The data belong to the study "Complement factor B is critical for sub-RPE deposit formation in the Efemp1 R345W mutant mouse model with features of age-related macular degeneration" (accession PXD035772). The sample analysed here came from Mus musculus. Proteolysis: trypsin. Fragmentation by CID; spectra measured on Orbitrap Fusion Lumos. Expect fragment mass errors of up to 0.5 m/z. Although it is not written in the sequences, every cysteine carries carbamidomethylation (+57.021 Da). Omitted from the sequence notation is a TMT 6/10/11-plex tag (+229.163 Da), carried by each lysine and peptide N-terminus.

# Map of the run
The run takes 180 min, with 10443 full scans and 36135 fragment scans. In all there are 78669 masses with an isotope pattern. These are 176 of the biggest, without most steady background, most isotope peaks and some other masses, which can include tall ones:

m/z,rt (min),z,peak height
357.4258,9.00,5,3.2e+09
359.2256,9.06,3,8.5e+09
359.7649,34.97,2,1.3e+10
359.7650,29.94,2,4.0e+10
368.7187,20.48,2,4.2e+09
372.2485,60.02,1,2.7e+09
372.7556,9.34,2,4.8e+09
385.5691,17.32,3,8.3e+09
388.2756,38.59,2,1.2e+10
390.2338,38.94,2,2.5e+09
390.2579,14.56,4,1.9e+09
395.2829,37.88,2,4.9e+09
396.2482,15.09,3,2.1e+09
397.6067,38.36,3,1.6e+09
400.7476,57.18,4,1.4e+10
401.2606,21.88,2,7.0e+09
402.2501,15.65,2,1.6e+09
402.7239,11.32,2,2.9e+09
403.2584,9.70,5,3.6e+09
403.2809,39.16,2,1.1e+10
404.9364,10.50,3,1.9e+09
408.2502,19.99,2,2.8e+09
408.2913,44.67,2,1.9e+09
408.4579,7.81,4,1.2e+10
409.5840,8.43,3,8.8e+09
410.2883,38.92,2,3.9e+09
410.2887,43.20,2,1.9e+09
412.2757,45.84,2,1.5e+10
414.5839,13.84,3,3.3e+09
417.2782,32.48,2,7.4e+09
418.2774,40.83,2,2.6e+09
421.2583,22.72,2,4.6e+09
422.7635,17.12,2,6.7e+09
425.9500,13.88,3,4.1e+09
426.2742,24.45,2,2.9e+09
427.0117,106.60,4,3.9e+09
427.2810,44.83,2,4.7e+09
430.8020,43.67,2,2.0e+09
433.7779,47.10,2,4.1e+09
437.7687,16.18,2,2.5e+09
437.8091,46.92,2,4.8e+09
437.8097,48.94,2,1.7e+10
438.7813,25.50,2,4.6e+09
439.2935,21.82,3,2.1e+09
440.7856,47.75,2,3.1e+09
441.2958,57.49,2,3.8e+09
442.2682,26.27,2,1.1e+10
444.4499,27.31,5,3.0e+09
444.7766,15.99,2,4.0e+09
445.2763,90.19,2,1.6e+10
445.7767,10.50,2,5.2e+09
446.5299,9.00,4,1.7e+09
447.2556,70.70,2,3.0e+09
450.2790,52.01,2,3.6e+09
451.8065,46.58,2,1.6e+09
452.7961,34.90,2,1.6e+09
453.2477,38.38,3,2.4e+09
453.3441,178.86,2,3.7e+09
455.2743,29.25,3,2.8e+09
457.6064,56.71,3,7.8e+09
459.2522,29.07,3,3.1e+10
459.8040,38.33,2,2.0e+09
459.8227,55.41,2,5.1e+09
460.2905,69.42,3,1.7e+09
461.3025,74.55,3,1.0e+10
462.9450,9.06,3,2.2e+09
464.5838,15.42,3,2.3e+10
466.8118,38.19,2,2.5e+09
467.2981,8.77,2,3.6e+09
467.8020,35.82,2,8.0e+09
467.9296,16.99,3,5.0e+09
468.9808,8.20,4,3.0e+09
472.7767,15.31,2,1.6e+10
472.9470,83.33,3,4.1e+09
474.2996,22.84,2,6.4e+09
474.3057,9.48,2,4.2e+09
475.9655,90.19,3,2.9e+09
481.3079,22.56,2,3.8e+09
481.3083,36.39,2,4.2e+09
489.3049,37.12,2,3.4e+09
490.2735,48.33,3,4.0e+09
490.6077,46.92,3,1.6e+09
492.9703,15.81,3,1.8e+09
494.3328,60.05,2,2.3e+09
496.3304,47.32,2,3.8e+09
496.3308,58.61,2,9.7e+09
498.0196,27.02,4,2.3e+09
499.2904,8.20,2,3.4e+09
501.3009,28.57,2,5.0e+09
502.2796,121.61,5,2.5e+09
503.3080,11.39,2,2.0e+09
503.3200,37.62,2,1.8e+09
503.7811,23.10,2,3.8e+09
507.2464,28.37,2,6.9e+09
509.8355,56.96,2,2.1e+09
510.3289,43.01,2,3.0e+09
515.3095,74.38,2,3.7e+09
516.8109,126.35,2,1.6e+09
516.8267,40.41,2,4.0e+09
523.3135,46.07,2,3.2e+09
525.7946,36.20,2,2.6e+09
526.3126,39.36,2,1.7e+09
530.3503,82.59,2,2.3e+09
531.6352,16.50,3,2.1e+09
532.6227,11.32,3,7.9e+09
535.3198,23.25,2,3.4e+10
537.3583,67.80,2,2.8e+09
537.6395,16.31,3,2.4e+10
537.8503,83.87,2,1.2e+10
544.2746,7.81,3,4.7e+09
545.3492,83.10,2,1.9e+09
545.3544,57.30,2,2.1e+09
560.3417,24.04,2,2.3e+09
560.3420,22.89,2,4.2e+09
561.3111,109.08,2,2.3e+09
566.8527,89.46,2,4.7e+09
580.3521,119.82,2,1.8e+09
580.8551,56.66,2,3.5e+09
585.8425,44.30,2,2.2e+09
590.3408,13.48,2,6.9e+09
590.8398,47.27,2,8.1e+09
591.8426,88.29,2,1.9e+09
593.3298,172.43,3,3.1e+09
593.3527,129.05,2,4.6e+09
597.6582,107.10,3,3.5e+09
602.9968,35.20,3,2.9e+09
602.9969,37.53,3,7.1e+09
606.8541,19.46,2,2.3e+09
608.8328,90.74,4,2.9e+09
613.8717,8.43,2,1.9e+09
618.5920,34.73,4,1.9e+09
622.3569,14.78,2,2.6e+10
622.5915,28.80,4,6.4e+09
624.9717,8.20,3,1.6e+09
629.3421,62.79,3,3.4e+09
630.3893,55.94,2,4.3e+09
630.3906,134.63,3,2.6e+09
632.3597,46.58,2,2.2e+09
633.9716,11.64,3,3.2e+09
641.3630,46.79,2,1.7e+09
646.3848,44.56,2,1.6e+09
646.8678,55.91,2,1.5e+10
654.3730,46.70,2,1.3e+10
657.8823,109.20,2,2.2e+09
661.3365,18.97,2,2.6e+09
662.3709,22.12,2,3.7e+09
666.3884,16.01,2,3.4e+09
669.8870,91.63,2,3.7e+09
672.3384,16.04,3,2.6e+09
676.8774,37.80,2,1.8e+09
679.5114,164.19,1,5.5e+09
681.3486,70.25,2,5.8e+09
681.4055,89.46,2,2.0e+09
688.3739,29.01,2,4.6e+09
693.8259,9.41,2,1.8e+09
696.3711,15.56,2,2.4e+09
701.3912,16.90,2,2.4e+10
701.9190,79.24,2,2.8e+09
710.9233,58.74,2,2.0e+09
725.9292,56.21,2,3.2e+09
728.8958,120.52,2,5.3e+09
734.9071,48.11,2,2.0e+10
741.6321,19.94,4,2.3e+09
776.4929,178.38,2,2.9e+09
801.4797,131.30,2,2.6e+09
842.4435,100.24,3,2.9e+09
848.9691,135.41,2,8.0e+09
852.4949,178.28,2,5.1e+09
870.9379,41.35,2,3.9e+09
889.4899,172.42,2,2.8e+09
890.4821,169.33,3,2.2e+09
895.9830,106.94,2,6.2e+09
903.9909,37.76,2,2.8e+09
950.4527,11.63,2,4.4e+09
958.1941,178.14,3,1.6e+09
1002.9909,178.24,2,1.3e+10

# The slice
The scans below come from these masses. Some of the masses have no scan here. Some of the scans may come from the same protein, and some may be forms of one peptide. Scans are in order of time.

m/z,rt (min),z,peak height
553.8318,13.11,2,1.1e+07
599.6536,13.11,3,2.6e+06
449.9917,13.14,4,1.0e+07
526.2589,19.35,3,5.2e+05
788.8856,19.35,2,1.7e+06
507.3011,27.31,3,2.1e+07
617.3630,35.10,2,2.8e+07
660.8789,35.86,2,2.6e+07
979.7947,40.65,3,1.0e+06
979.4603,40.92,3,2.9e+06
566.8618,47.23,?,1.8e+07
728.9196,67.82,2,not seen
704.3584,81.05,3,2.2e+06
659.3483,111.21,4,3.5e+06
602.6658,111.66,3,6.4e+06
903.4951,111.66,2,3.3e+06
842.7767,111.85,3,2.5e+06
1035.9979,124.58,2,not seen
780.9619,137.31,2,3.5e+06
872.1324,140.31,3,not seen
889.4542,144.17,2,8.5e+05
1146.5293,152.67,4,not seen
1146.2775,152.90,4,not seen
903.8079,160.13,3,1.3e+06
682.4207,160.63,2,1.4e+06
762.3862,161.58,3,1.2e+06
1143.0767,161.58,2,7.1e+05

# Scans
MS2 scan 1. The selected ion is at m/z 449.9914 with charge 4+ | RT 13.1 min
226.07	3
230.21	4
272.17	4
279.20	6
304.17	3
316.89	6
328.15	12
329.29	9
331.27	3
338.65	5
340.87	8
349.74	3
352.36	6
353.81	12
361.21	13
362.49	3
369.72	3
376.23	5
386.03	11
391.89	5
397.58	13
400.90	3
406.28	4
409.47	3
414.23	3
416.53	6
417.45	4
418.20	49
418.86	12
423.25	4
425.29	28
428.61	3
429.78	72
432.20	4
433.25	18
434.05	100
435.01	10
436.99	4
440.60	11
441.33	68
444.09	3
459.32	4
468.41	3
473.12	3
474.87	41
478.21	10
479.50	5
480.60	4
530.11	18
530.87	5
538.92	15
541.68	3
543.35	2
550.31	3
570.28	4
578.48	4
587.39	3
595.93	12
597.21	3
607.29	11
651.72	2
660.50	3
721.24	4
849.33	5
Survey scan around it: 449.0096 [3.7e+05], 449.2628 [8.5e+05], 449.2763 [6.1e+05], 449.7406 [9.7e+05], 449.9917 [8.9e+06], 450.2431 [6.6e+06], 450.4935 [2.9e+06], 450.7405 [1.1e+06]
Proposed peptide: TM[+15.9949]ENQIHQHGK (prob. 0.99)
Protein: Synaptic vesicle glycoprotein 2B (Sv2b, Q8BG39)
Peak assignments:
376.23	y1
433.25	y2
570.28	y3
418.20	y5++
474.87	y6++
538.92	y7++
595.93	y8++
397.58	y8+++
660.50	y9++
440.60	y9+++
331.27	b1
478.21	b2
607.29	b3
721.24	b4
361.21	b4++
849.33	b5
425.29	b5++

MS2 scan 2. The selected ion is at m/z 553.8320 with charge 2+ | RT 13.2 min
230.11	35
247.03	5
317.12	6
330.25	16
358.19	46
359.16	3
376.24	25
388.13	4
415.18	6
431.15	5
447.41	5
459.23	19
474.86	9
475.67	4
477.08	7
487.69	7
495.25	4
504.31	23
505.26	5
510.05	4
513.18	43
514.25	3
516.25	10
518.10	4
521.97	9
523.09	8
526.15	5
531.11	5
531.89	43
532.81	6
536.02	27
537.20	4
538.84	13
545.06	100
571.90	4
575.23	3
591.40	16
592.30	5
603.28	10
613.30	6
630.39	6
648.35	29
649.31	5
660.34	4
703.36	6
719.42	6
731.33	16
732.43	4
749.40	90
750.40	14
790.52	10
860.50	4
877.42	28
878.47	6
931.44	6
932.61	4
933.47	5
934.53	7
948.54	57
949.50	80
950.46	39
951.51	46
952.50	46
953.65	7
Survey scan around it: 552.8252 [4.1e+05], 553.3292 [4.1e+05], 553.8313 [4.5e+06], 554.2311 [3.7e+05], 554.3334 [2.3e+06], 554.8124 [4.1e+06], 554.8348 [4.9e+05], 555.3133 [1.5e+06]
Proposed peptide: QTGSGAK (prob. 0.99)
Protein: Serine/arginine-rich splicing factor 12 (Srsf12, Q8C8K3)
Peak assignments:
376.24	y1
447.41	y2
504.31	y3
591.40	y4
648.35	y5
749.40	y6
358.19	b1
459.23	b2
516.25	b3
603.28	b4
660.34	b5
731.33	b6
630.39	y5-H2O
330.25	a1
431.15	a2
703.36	a6
545.06	prec-H2O++
505.26	y3 13C
592.30	y4 13C
649.31	y5 13C
750.40	y6 13C

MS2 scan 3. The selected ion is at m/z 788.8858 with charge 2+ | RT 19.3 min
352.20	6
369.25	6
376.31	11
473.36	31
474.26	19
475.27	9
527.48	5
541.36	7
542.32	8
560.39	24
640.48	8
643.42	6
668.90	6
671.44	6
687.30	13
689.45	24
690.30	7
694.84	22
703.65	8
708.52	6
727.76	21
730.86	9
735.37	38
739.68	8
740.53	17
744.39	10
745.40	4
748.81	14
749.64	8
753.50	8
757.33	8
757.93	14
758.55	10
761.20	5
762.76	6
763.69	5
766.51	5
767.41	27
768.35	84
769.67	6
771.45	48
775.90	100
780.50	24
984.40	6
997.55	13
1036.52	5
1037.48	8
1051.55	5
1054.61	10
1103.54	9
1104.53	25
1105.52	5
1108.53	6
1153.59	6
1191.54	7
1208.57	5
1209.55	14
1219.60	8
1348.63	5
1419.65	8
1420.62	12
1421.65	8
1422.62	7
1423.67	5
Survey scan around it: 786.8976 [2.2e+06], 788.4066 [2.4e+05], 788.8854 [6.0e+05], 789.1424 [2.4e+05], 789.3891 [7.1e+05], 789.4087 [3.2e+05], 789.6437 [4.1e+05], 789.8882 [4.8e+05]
Proposed peptide: EDTGTSSEATPPR (prob. 0.90)
Protein: Z-DNA-binding protein 1 (Zbp1, Q9QY24)
Peak assignments:
369.25	y3
541.36	y5
757.33	y7
473.36	y9++
1103.54	y11
1036.52	b8
1208.57	b10
352.20	y3-NH3
984.40	y10-H2O

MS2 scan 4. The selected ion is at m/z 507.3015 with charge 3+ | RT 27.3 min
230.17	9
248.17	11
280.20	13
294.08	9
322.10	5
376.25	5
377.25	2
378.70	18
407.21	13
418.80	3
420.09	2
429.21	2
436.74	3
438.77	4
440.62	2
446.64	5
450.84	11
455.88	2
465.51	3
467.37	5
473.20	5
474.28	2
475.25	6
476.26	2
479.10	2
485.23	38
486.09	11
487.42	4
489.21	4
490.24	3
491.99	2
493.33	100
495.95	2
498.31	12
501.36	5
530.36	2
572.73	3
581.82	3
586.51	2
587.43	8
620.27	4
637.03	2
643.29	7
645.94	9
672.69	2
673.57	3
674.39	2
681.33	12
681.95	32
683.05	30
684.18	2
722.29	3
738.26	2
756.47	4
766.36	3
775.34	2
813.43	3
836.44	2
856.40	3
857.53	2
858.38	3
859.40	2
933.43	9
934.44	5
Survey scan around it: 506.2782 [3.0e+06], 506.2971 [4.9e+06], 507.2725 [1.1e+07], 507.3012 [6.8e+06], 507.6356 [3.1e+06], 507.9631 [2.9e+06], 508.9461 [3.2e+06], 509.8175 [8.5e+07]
Proposed peptide: KPESEDK (prob. 0.45); or KPSEDEK (prob. 0.05)
Peak assignments (first sequence):
376.25	y1
620.27	y3
836.44	y5
418.80	y5++
933.43	y6
467.37	y6++
587.43	b1
294.08	b1++
813.43	b3
407.21	b3++
450.84	b4++
934.44	y6 13C

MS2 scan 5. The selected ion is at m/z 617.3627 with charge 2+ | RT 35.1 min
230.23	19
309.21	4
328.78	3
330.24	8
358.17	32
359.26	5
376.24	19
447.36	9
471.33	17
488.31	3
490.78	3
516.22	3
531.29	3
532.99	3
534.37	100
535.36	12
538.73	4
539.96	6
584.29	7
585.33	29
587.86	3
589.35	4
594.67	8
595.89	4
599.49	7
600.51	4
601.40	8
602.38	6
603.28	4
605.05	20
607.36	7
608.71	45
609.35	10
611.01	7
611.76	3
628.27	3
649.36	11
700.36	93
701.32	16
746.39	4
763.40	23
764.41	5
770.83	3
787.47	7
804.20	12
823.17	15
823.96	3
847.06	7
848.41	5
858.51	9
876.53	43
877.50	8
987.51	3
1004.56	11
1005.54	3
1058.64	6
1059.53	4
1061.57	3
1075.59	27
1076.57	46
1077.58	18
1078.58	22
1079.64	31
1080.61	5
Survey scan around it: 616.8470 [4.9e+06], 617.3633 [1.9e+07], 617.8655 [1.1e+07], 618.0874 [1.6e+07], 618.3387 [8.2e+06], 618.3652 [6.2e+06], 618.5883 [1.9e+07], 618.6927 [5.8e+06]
Proposed peptide: QLNDSAK (prob. 0.99)
Protein: Guanine nucleotide-binding protein G(o) subunit alpha (Gnao1, P18872)
Peak assignments:
376.24	y1
447.36	y2
534.37	y3
649.36	y4
763.40	y5
876.53	y6
358.17	b1
471.33	b2
585.33	b3
700.36	b4
787.47	b5
746.39	y5-NH3
330.24	a1
858.51	b6 or y6-H2O
608.71	prec-H2O++
609.35	prec-NH3++
535.36	y3 13C
701.32	b4 13C
764.41	y5 13C
877.50	y6 13C

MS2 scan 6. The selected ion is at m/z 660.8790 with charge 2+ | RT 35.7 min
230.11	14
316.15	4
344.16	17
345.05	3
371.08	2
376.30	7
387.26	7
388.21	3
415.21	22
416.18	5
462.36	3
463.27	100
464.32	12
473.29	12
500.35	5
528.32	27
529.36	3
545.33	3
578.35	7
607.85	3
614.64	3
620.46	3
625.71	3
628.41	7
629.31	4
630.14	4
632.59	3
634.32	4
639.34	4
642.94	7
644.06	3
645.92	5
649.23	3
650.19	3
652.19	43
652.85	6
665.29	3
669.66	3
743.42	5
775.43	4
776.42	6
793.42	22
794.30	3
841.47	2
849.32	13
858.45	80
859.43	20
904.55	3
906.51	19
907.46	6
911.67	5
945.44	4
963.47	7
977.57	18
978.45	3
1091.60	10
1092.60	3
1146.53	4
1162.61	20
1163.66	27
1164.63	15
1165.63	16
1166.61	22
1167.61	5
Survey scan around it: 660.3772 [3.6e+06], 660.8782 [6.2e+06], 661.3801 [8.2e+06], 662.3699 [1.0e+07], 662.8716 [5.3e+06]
Proposed peptide: NALQSDSK (prob. 0.99)
Protein: Dystonin (Dst, Q91ZU6)
Peak assignments:
376.30	y1
463.27	y2
578.35	y3
665.29	y4
793.42	y5
906.51	y6
977.57	y7
344.16	b1
415.21	b2
528.32	b3
743.42	b5
858.45	b6
945.44	b7
775.43	y5-H2O
776.42	y5-NH3
639.34	b4-NH3
841.47	b6-NH3
316.15	a1
387.26	a2
500.35	a3
628.41	a4
652.19	prec-H2O++
416.18	b2 13C
464.32	y2 13C
529.36	b3 13C
794.30	y5 13C
859.43	b6 13C
907.46	y6 13C
978.45	y7 13C

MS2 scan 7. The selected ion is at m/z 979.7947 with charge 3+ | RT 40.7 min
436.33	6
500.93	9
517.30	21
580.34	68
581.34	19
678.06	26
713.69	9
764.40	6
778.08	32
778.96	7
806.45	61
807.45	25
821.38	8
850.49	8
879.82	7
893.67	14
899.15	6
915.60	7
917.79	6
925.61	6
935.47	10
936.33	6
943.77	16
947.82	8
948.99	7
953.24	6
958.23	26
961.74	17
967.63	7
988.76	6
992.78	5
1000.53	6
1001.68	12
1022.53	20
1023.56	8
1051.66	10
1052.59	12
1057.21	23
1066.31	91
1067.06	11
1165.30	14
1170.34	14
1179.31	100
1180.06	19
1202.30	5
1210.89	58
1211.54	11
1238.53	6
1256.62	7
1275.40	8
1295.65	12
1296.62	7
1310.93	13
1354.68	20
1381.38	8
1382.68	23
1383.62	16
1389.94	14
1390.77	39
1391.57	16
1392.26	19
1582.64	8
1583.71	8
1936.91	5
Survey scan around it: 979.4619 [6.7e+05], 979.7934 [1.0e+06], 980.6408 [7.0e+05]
Proposed peptide: SAEPTREPGAEAESGSESEPEPGPGPR selected as M+1 (prob. 0.99)
Protein: Protein unc-119 homolog A (Unc119, Q9Z2R6)
Peak assignments:
580.34	y6
806.45	y8
935.47	y9
1022.53	y10
1238.53	y12
1295.65	y13
1382.68	y14
1582.64	y16
1936.91	y20
1210.89	y24++
1275.40	y25++
1310.93	y26++
517.30	b3
436.33	b6++
1000.53	b7
500.93	b7++
1354.68	b11
678.06	b11++
713.69	b12++
778.08	b13++
821.38	b14++
893.67	b16++
958.23	b17++
1001.68	b18++
1066.31	b19++
1179.31	b21++
1057.21	b19-H2O++
1170.34	b21-H2O++
581.34	y6 13C
807.45	y8 13C
936.33	y9 13C
1023.56	y10 13C
1296.62	y13 13C
1383.62	y14 13C
1583.71	y16 13C

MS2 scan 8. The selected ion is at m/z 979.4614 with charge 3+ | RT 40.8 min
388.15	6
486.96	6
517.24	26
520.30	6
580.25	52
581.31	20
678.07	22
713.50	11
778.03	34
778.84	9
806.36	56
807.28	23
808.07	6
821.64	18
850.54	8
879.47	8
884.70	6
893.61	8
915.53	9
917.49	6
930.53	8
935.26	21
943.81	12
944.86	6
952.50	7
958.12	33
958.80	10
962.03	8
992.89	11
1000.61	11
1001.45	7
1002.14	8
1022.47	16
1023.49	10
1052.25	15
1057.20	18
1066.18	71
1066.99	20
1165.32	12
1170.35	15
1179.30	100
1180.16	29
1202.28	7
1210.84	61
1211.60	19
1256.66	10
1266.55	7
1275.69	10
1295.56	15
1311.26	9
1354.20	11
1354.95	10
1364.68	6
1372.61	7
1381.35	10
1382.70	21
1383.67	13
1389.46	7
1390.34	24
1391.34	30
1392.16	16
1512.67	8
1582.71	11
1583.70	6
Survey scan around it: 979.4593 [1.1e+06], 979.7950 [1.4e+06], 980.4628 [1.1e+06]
Proposed peptide: SAEPTREPGAEAESGSESEPEPGPGPR (prob. 0.99)
Protein: Protein unc-119 homolog A (Unc119, Q9Z2R6)
Peak assignments:
580.25	y6
806.36	y8
1022.47	y10
1295.56	y13
1382.70	y14
1582.71	y16
1210.84	y24++
388.15	b2
517.24	b3
1000.61	b7
678.07	b11++
713.50	b12++
778.03	b13++
821.64	b14++
893.61	b16++
958.12	b17++
1066.18	b19++
1179.30	b21++
917.49	y9-H2O
1372.61	b26-H2O++
992.89	b18-NH3++ or b18-H2O++
581.31	y6 13C
807.28	y8 13C
1023.49	y10 13C
1383.67	y14 13C
1583.70	y16 13C

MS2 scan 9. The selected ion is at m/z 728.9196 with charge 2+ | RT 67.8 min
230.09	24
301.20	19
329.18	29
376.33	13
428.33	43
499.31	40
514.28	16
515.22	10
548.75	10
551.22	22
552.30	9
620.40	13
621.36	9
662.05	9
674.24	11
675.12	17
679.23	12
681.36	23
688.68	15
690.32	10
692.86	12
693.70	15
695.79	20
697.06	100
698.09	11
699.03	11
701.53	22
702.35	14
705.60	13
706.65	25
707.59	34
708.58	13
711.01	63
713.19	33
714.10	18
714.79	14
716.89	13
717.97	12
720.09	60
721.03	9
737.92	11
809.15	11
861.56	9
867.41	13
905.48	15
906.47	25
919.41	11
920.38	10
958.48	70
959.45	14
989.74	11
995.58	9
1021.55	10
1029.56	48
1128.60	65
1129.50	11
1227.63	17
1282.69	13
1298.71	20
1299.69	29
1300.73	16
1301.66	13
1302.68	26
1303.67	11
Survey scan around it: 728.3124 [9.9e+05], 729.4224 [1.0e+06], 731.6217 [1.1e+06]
Proposed peptide: VVAPEAAQTSVR (prob. 0.99)
Protein: MKIAA0657 protein (mKIAA0657, Q80TU8)
Peak assignments:
861.56	y8
958.48	y9
1029.56	y10
1128.60	y11
329.18	b1
428.33	b2
499.31	b3
867.41	b7
995.58	b8
1282.69	b11
301.20	a1
720.09	prec-H2O++
959.45	y9 13C
1129.50	y11 13C

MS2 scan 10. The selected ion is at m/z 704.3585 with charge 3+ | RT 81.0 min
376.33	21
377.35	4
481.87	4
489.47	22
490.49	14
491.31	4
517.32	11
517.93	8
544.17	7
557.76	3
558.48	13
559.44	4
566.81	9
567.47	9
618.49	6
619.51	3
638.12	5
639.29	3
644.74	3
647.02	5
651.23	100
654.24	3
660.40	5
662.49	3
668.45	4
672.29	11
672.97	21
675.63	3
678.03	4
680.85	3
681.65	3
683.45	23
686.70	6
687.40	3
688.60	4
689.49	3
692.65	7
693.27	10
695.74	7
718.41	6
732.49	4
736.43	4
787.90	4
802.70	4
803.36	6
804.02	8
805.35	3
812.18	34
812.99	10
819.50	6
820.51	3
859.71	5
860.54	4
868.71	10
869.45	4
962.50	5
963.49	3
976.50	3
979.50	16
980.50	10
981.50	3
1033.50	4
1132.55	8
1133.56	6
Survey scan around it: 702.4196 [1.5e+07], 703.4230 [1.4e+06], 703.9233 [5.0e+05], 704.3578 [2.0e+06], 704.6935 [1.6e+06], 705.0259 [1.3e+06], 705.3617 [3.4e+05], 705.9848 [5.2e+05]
Proposed peptide: AGTVCSGNGVCSNELK (prob. 0.99)
Protein: Disintegrin and metalloproteinase domain-containing protein 22 (Adam22, Q9R1V6)
Peak assignments:
376.33	y1
489.47	y2
618.49	y3
732.49	y4
819.50	y5
979.50	y6
558.48	b4
718.41	b5
805.35	b6
976.50	b8
1033.50	b9
517.32	b9++
1132.55	b10
566.81	b10++
812.18	b14++
962.50	y6-NH3
868.71	b15++ or y14-H2O++
377.35	y1 13C
559.44	b4 13C
619.51	y3 13C
820.51	y5 13C
963.49	y6-NH3 13C
980.50	y6 13C
1133.56	b10 13C

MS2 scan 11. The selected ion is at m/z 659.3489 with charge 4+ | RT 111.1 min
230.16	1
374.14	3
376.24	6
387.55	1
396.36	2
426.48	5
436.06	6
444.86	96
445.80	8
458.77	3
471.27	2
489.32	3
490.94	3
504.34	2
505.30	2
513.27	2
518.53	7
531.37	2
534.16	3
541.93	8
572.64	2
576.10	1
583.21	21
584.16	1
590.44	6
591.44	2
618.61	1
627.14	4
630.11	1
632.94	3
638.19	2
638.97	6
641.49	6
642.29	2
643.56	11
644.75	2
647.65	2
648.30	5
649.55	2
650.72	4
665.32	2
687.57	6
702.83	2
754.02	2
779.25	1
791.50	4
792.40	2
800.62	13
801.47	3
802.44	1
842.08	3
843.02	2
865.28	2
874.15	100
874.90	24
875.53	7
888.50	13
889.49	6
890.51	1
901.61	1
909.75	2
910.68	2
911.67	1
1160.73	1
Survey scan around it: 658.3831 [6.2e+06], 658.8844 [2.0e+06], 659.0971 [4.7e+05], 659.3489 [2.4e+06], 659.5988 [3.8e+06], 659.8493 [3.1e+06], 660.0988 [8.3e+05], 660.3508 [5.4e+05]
Proposed peptide: GGRPNEIEPPPPEM[+15.9949]PPW[+3.9949]QK (prob. 0.85)
Protein: Protein FAM98B (Fam98b, Q80VD1) (or a close relative)
Peak assignments:
376.24	y1
504.34	y2
791.50	y4
888.50	y5
444.86	y5++
583.21	y7++
541.93	b8++
590.44	b9++
638.97	b10++
687.57	b11++
800.62	b13++
874.15	b14++
792.40	y4 13C
889.49	y5 13C

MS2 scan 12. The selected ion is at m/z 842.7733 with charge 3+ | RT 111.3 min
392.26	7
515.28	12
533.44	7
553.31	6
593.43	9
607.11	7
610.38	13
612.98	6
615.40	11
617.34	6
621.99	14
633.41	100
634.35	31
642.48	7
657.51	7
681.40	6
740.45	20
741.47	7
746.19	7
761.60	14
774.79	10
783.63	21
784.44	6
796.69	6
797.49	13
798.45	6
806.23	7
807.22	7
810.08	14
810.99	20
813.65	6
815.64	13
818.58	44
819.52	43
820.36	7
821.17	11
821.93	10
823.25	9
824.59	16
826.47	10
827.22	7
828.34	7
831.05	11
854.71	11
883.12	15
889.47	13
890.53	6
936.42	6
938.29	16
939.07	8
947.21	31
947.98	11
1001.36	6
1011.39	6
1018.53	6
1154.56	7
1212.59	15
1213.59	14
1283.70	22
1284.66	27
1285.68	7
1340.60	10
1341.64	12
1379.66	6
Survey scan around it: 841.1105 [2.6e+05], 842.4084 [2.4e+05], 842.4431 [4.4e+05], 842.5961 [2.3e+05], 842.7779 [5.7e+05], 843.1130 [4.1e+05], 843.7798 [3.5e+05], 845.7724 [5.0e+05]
Proposed peptide: no peptide assigned

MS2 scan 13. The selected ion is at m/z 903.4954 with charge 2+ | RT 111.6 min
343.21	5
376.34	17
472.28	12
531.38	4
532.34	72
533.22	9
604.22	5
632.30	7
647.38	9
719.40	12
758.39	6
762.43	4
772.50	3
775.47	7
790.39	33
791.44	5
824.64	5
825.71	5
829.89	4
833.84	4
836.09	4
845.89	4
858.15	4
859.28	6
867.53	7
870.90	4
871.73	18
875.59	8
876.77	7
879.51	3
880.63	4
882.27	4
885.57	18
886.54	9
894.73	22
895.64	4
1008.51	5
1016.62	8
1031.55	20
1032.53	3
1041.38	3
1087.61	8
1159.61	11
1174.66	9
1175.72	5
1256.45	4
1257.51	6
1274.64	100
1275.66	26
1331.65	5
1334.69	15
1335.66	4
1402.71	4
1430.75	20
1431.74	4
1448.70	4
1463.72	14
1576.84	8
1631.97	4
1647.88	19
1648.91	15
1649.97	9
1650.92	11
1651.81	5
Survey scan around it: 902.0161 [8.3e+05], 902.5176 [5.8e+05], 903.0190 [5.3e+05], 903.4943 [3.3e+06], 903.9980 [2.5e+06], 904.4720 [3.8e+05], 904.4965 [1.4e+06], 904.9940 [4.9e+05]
Proposed peptide: LECSALQQDGVK (prob. 0.99)
Protein: Rho-related GTP-binding protein RhoG (Rhog, P84096)
Peak assignments:
376.34	y1
532.34	y3
647.38	y4
775.47	y5
1016.62	y7
1087.61	y8
1174.66	y9
1334.69	y10
1463.72	y11
343.21	b1
472.28	b2
632.30	b3
719.40	b4
790.39	b5
1031.55	b7
1159.61	b8
1274.64	b9
1331.65	b10
1430.75	b11
758.39	y5-NH3
772.50	b5-H2O
1257.51	b9-NH3
604.22	a3
762.43	a5
875.59	a6
1402.71	a11
885.57	b6-H2O or y6-H2O
894.73	prec-H2O++
533.22	y3 13C
791.44	b5 13C
1032.53	b7 13C
1175.72	y9 13C
1275.66	b9 13C
1335.66	y10 13C
1431.74	b11 13C

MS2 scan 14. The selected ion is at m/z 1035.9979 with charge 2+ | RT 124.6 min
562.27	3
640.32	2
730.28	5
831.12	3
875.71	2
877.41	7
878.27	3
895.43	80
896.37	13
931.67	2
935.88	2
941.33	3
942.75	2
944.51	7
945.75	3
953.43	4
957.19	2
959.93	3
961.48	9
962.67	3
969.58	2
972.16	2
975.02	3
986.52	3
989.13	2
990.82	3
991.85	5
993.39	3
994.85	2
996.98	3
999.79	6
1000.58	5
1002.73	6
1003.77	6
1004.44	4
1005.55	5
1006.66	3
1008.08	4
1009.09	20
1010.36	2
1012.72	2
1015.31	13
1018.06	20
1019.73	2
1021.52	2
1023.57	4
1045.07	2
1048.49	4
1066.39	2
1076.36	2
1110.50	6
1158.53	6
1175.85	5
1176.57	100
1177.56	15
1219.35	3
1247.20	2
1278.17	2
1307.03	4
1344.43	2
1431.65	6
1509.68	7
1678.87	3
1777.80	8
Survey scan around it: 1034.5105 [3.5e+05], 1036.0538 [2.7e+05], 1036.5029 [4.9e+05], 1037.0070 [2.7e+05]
Proposed peptide: STGSPSSQSQPGTGW[+3.9949]VQF (prob. 0.40)
Protein: Adaptin ear-binding coat-associated protein 2 (Necap2, Q9D1J1), if the peptide is right
Peak assignments:
640.32	y5
895.43	y8
1023.57	y9
1110.50	y10
1509.68	y14
562.27	b4
961.48	b8
1048.49	b9
1176.57	b10
1431.65	b13
1678.87	b15
1777.80	b16
877.41	y8-H2O
1005.55	y9-H2O
944.51	b8-NH3
1158.53	b10-H2O
878.27	y8-H2O 13C
896.37	y8 13C
962.67	b8 13C
1006.66	y9-H2O 13C
1177.56	b10 13C

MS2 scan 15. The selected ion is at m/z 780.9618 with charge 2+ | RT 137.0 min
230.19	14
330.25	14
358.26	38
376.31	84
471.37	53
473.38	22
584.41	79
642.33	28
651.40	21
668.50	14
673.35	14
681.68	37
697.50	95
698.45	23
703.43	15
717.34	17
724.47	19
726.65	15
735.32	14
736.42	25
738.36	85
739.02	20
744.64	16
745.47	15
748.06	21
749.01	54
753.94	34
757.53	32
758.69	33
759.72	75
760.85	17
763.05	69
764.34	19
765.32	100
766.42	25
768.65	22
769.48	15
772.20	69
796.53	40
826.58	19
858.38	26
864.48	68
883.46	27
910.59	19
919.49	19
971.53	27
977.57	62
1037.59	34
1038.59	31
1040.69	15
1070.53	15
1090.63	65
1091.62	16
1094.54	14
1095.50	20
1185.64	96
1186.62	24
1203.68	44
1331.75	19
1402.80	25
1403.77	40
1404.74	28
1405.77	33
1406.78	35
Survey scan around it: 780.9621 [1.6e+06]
Proposed peptide: GAILLVNCDK (prob. 0.99)
Protein: Protein-arginine deiminase type-4 (Padi4, Q9Z183)
Peak assignments:
376.31	y1
651.40	y3
765.32	y4
864.48	y5
977.57	y6
1090.63	y7
1203.68	y8
358.26	b2
471.37	b3
584.41	b4
697.50	b5
796.53	b6
910.59	b7
1070.53	b8
1185.64	b9
473.38	y2-H2O
330.25	a2
772.20	prec-H2O++
698.45	b5 13C
766.42	y4 13C
1091.62	y7 13C
1186.62	b9 13C

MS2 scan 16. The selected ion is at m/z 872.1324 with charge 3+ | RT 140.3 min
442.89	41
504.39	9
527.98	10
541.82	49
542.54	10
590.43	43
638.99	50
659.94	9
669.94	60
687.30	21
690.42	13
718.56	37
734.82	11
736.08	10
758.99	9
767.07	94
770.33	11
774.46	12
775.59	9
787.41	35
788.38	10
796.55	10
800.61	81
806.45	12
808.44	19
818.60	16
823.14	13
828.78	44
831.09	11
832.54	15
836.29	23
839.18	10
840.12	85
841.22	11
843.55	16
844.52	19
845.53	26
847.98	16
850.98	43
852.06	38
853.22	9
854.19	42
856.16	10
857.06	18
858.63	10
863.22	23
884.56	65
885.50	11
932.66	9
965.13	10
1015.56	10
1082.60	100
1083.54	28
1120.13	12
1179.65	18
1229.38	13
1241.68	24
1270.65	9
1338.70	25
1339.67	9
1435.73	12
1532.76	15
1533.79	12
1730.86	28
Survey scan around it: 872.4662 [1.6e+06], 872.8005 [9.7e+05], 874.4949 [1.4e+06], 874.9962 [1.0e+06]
Relative to scan 11, this peptide measures about 19.99 Da lighter. Shared peaks include that scan's b8++, b9++, b10++, b11++, b13++ and y2.
Proposed peptide: GGRPNEIEPPPPEMPPWQK (prob. 0.99)
Protein: Protein FAM98B (Fam98b, Q80VD1) (or a close relative)
Peak assignments:
504.39	y2
690.42	y3
787.41	y4
884.56	y5
442.89	y5++
1015.56	y6
1241.68	y8
1338.70	y9
669.94	y9++
1435.73	y10
718.56	y10++
1532.76	y11
767.07	y11++
1082.60	b8
541.82	b8++
1179.65	b9
590.43	b9++
638.99	b10++
687.30	b11++
736.08	b12++
800.61	b13++
1730.86	b14
1120.13	b18++
857.06	b14-H2O++
788.38	y4 13C
885.50	y5 13C
1083.54	b8 13C
1339.67	y9 13C
1533.79	y11 13C

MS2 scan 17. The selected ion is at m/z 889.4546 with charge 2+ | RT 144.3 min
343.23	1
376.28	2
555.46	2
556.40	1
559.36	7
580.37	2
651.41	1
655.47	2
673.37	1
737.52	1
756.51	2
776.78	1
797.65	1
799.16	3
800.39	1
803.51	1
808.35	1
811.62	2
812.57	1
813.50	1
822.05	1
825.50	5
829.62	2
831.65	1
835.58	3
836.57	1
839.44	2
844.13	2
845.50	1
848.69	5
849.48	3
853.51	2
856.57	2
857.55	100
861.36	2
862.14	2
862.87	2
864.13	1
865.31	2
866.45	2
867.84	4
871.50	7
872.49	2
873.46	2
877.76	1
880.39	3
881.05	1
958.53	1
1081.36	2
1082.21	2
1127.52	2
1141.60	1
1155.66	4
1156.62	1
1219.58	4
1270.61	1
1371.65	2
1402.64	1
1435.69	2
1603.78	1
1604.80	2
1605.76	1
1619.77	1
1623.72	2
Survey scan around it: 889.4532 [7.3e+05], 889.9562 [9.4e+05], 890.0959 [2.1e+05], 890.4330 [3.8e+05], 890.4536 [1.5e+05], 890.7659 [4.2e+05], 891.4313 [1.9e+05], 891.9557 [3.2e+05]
Proposed peptide: ITDNM[+15.9949]FCAGFK (prob. 0.90)
Protein: Prothrombin (F2, P19221)
Peak assignments:
811.62	y5
1219.58	y8
1435.69	y10
559.36	b3
880.39	prec-H2O++
812.57	y5 13C

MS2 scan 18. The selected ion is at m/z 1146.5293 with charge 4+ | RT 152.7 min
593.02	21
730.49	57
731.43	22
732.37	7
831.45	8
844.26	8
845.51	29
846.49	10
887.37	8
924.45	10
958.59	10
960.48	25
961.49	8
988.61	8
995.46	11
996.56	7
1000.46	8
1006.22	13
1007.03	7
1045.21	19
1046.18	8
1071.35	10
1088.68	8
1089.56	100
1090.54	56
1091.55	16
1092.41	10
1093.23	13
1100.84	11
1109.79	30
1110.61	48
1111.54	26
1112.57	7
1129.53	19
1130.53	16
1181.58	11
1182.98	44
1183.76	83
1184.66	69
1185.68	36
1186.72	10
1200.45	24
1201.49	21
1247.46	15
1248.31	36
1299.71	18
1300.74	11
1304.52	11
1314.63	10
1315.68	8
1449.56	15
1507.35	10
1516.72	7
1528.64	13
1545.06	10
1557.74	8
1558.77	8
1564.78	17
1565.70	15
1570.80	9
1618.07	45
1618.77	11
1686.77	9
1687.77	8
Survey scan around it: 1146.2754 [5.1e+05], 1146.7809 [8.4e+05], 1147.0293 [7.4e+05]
Proposed peptide: ASEGQEEEPQDQECELEAPGEGGVQVAEADPELDPEQK selected as M+1 (prob. 0.85)
Protein: Synaptotagmin-like protein 1 (Sytl1, Q6KAP5)
Peak assignments:
730.49	y4
845.51	y5
958.59	y6
1184.66	y8
593.02	y8++
1299.71	y9
1570.80	y12
1006.22	y17++
1182.98	y21++
1304.52	y23++
831.45	b6
960.48	b7
1089.56	b8
1314.63	b10
1557.74	b12
1686.77	b13
988.61	b15++
731.43	y4 13C
846.49	y5 13C
961.49	b7 13C
1090.54	b8 13C
1185.68	y8 13C
1300.74	y9 13C
1315.68	b10 13C
1558.77	b12 13C
1687.77	b13 13C

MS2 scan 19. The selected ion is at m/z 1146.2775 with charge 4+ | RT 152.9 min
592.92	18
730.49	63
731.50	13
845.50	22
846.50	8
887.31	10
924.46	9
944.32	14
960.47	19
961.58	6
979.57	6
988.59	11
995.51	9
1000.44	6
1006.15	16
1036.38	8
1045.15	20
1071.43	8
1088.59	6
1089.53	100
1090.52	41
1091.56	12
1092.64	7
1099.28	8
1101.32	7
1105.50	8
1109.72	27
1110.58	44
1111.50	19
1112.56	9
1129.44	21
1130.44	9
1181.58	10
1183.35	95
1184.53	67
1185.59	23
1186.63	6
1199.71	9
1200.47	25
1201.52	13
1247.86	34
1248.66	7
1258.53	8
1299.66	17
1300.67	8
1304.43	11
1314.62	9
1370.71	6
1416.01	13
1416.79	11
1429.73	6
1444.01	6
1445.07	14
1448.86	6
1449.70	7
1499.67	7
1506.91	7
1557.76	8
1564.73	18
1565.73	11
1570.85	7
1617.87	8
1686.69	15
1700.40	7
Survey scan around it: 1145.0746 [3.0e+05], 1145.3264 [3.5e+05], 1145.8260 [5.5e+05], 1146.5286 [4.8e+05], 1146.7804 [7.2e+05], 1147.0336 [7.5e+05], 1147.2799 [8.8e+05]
Proposed peptide: ASEGQEEEPQDQECELEAPGEGGVQVAEADPELDPEQK (prob. 0.99)
Protein: Synaptotagmin-like protein 1 (Sytl1, Q6KAP5)
Peak assignments:
730.49	y4
845.50	y5
592.92	y8++
1299.66	y9
1370.71	y10
1499.67	y11
1570.85	y12
1006.15	y17++
1099.28	y19++
1183.35	y21++
1247.86	y22++
1304.43	y23++
1448.86	y25++
960.47	b7
1089.53	b8
1314.62	b10
1429.73	b11
1557.76	b12
1686.69	b13
988.59	b15++
1045.15	b16++
1109.72	b17++
1506.91	b26++
1071.43	b8-H2O
731.50	y4 13C
846.50	y5 13C
961.58	b7 13C
1090.52	b8 13C
1300.67	y9 13C

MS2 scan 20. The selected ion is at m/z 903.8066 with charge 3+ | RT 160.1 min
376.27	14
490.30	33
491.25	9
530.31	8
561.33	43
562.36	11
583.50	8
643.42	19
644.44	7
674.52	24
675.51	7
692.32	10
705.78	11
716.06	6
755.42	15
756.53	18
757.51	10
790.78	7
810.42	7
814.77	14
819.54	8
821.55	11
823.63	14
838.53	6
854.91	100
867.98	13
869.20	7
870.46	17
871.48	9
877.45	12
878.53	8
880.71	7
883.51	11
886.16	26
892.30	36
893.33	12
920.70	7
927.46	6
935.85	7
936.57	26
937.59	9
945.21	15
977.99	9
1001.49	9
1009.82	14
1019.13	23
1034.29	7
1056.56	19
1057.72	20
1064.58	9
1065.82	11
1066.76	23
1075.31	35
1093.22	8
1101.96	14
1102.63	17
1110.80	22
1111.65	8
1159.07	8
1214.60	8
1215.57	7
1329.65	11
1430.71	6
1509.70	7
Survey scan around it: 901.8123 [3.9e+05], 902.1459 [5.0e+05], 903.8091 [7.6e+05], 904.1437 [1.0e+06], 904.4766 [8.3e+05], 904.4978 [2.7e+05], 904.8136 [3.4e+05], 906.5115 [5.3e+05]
Proposed peptide: SGGVILNGEGTDTNTQDFLANK (prob. 0.99)
Protein: Dystonin (Dst, Q91ZU6)
Peak assignments:
376.27	y1
490.30	y2
561.33	y3
674.52	y4
821.55	y5
936.57	y6
1064.58	y7
583.50	y8++
892.30	y14++
920.70	y15++
1034.29	y17++
530.31	b4
643.42	b5
756.53	b6
870.46	b7
927.46	b8
1056.56	b9
1214.60	b11
1329.65	b12
1430.71	b13
716.06	b13++
823.63	b15++
945.21	b17++
1075.31	b19++
1110.80	b20++
935.85	b17-H2O++
491.25	y2 13C
562.36	y3 13C
644.44	b5 13C
675.51	y4 13C
757.51	b6 13C
871.48	b7 13C
937.59	y6 13C
1215.57	b11 13C

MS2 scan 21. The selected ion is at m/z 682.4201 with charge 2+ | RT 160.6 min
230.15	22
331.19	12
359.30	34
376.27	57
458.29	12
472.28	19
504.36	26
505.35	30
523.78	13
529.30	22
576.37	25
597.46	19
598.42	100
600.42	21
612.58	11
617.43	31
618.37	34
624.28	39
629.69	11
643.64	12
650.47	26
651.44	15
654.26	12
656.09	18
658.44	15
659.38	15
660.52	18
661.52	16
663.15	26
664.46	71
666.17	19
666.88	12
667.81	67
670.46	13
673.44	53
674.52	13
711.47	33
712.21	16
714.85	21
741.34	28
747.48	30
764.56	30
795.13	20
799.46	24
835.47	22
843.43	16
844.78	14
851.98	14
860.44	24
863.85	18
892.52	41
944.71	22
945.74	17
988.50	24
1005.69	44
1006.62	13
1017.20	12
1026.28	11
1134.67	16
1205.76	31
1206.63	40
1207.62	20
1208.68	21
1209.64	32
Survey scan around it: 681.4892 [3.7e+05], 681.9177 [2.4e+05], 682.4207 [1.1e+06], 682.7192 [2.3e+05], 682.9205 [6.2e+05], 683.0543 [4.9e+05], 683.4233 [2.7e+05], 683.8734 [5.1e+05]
Proposed peptide: ELGAFLQK (prob. 0.99)
Protein: Proline-rich protein 12 (Prr12, E9PYL2)
Peak assignments:
376.27	y1
504.36	y2
617.43	y3
764.56	y4
835.47	y5
892.52	y6
1005.69	y7
359.30	b1
472.28	b2
529.30	b3
600.42	b4
747.48	b5
860.44	b6
988.50	b7
331.19	a1
673.44	prec-H2O++
1006.62	y7 13C

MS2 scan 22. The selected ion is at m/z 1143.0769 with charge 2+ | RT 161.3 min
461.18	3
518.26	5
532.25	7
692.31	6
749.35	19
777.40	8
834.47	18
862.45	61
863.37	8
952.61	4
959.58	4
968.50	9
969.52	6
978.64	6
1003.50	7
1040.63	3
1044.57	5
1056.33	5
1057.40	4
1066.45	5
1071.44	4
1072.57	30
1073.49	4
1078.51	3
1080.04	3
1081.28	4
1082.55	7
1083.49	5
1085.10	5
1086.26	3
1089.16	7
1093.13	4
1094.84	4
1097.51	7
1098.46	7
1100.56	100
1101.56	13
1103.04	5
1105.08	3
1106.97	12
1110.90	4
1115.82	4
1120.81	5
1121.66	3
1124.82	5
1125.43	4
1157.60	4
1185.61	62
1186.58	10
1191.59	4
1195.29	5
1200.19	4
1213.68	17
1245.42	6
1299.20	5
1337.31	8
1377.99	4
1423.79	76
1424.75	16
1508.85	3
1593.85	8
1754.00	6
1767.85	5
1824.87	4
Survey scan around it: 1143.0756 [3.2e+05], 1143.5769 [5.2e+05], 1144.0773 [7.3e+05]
Proposed peptide: CAACGLPILPPEGSDETIR (prob. 0.99)
Protein: LIM domain-containing protein 1 (Limd1, Q9QXD8)
Peak assignments:
518.26	y4
777.40	y7
1003.50	y9
1100.56	y10
1213.68	y11
1423.79	y13
1593.85	y15
1754.00	y16
1824.87	y17
461.18	b2
532.25	b3
692.31	b4
749.35	b5
862.45	b6
959.58	b7
1072.57	b8
1185.61	b9
1508.85	b12
1767.85	b15
1082.55	y10-H2O
834.47	a6
1044.57	a8
863.37	b6 13C
1073.49	b8 13C
1101.56	y10 13C
1186.58	b9 13C
1424.75	y13 13C

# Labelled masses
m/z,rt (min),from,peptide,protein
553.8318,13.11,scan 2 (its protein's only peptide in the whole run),QTGSGAK,Srsf12 (rests on one peptide)
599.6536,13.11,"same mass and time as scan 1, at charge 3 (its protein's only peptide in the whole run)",TM[+15.9949]ENQIHQHGK,Sv2b (rests on one peptide)
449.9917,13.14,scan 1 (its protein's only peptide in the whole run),TM[+15.9949]ENQIHQHGK,Sv2b (rests on one peptide)
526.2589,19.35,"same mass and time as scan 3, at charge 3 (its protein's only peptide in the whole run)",EDTGTSSEATPPR,Zbp1 (rests on one peptide)
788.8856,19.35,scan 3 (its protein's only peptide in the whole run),EDTGTSSEATPPR,Zbp1 (rests on one peptide)
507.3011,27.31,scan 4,KPESEDK (only a guess),-
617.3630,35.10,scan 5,QLNDSAK,Gnao1
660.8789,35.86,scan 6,NALQSDSK,Dst
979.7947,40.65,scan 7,SAEPTREPGAEAESGSESEPEPGPGPR selected as M+1,Unc119
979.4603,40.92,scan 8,SAEPTREPGAEAESGSESEPEPGPGPR,Unc119
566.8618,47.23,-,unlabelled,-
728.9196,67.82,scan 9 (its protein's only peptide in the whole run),VVAPEAAQTSVR,MKIAA0657 protein (Q80TU8) (rests on one peptide)
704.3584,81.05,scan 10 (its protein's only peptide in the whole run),AGTVCSGNGVCSNELK,Adam22 (rests on one peptide)
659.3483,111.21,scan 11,GGRPNEIEPPPPEM[+15.9949]PPW[+3.9949]QK,Fam98b (or a close relative)
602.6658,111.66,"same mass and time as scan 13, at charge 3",LECSALQQDGVK,Rhog
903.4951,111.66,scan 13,LECSALQQDGVK,Rhog
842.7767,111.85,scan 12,unlabelled,-
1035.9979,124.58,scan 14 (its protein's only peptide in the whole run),STGSPSSQSQPGTGW[+3.9949]VQF (only a guess),"Necap2, if the peptide is right (rests on one peptide)"
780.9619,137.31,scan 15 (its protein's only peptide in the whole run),GAILLVNCDK,Padi4 (rests on one peptide)
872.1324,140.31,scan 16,GGRPNEIEPPPPEMPPWQK,Fam98b (or a close relative)
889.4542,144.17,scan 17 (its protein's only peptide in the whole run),ITDNM[+15.9949]FCAGFK,F2 (rests on one peptide)
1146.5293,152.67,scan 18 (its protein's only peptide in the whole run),ASEGQEEEPQDQECELEAPGEGGVQVAEADPELDPEQK selected as M+1,Sytl1 (rests on one peptide)
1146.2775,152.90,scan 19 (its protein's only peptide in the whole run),ASEGQEEEPQDQECELEAPGEGGVQVAEADPELDPEQK,Sytl1 (rests on one peptide)
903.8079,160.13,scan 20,SGGVILNGEGTDTNTQDFLANK,Dst
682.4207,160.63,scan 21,ELGAFLQK,Prr12
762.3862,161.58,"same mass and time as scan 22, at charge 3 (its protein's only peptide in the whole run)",CAACGLPILPPEGSDETIR,Limd1 (rests on one peptide)
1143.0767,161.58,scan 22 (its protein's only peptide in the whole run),CAACGLPILPPEGSDETIR,Limd1 (rests on one peptide)

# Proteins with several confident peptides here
- Scans 6 and 20: 2 peptides of Dystonin (Dst, Q91ZU6). These scans cover residues 409-416 and 4388-4409 of its 7393 residues.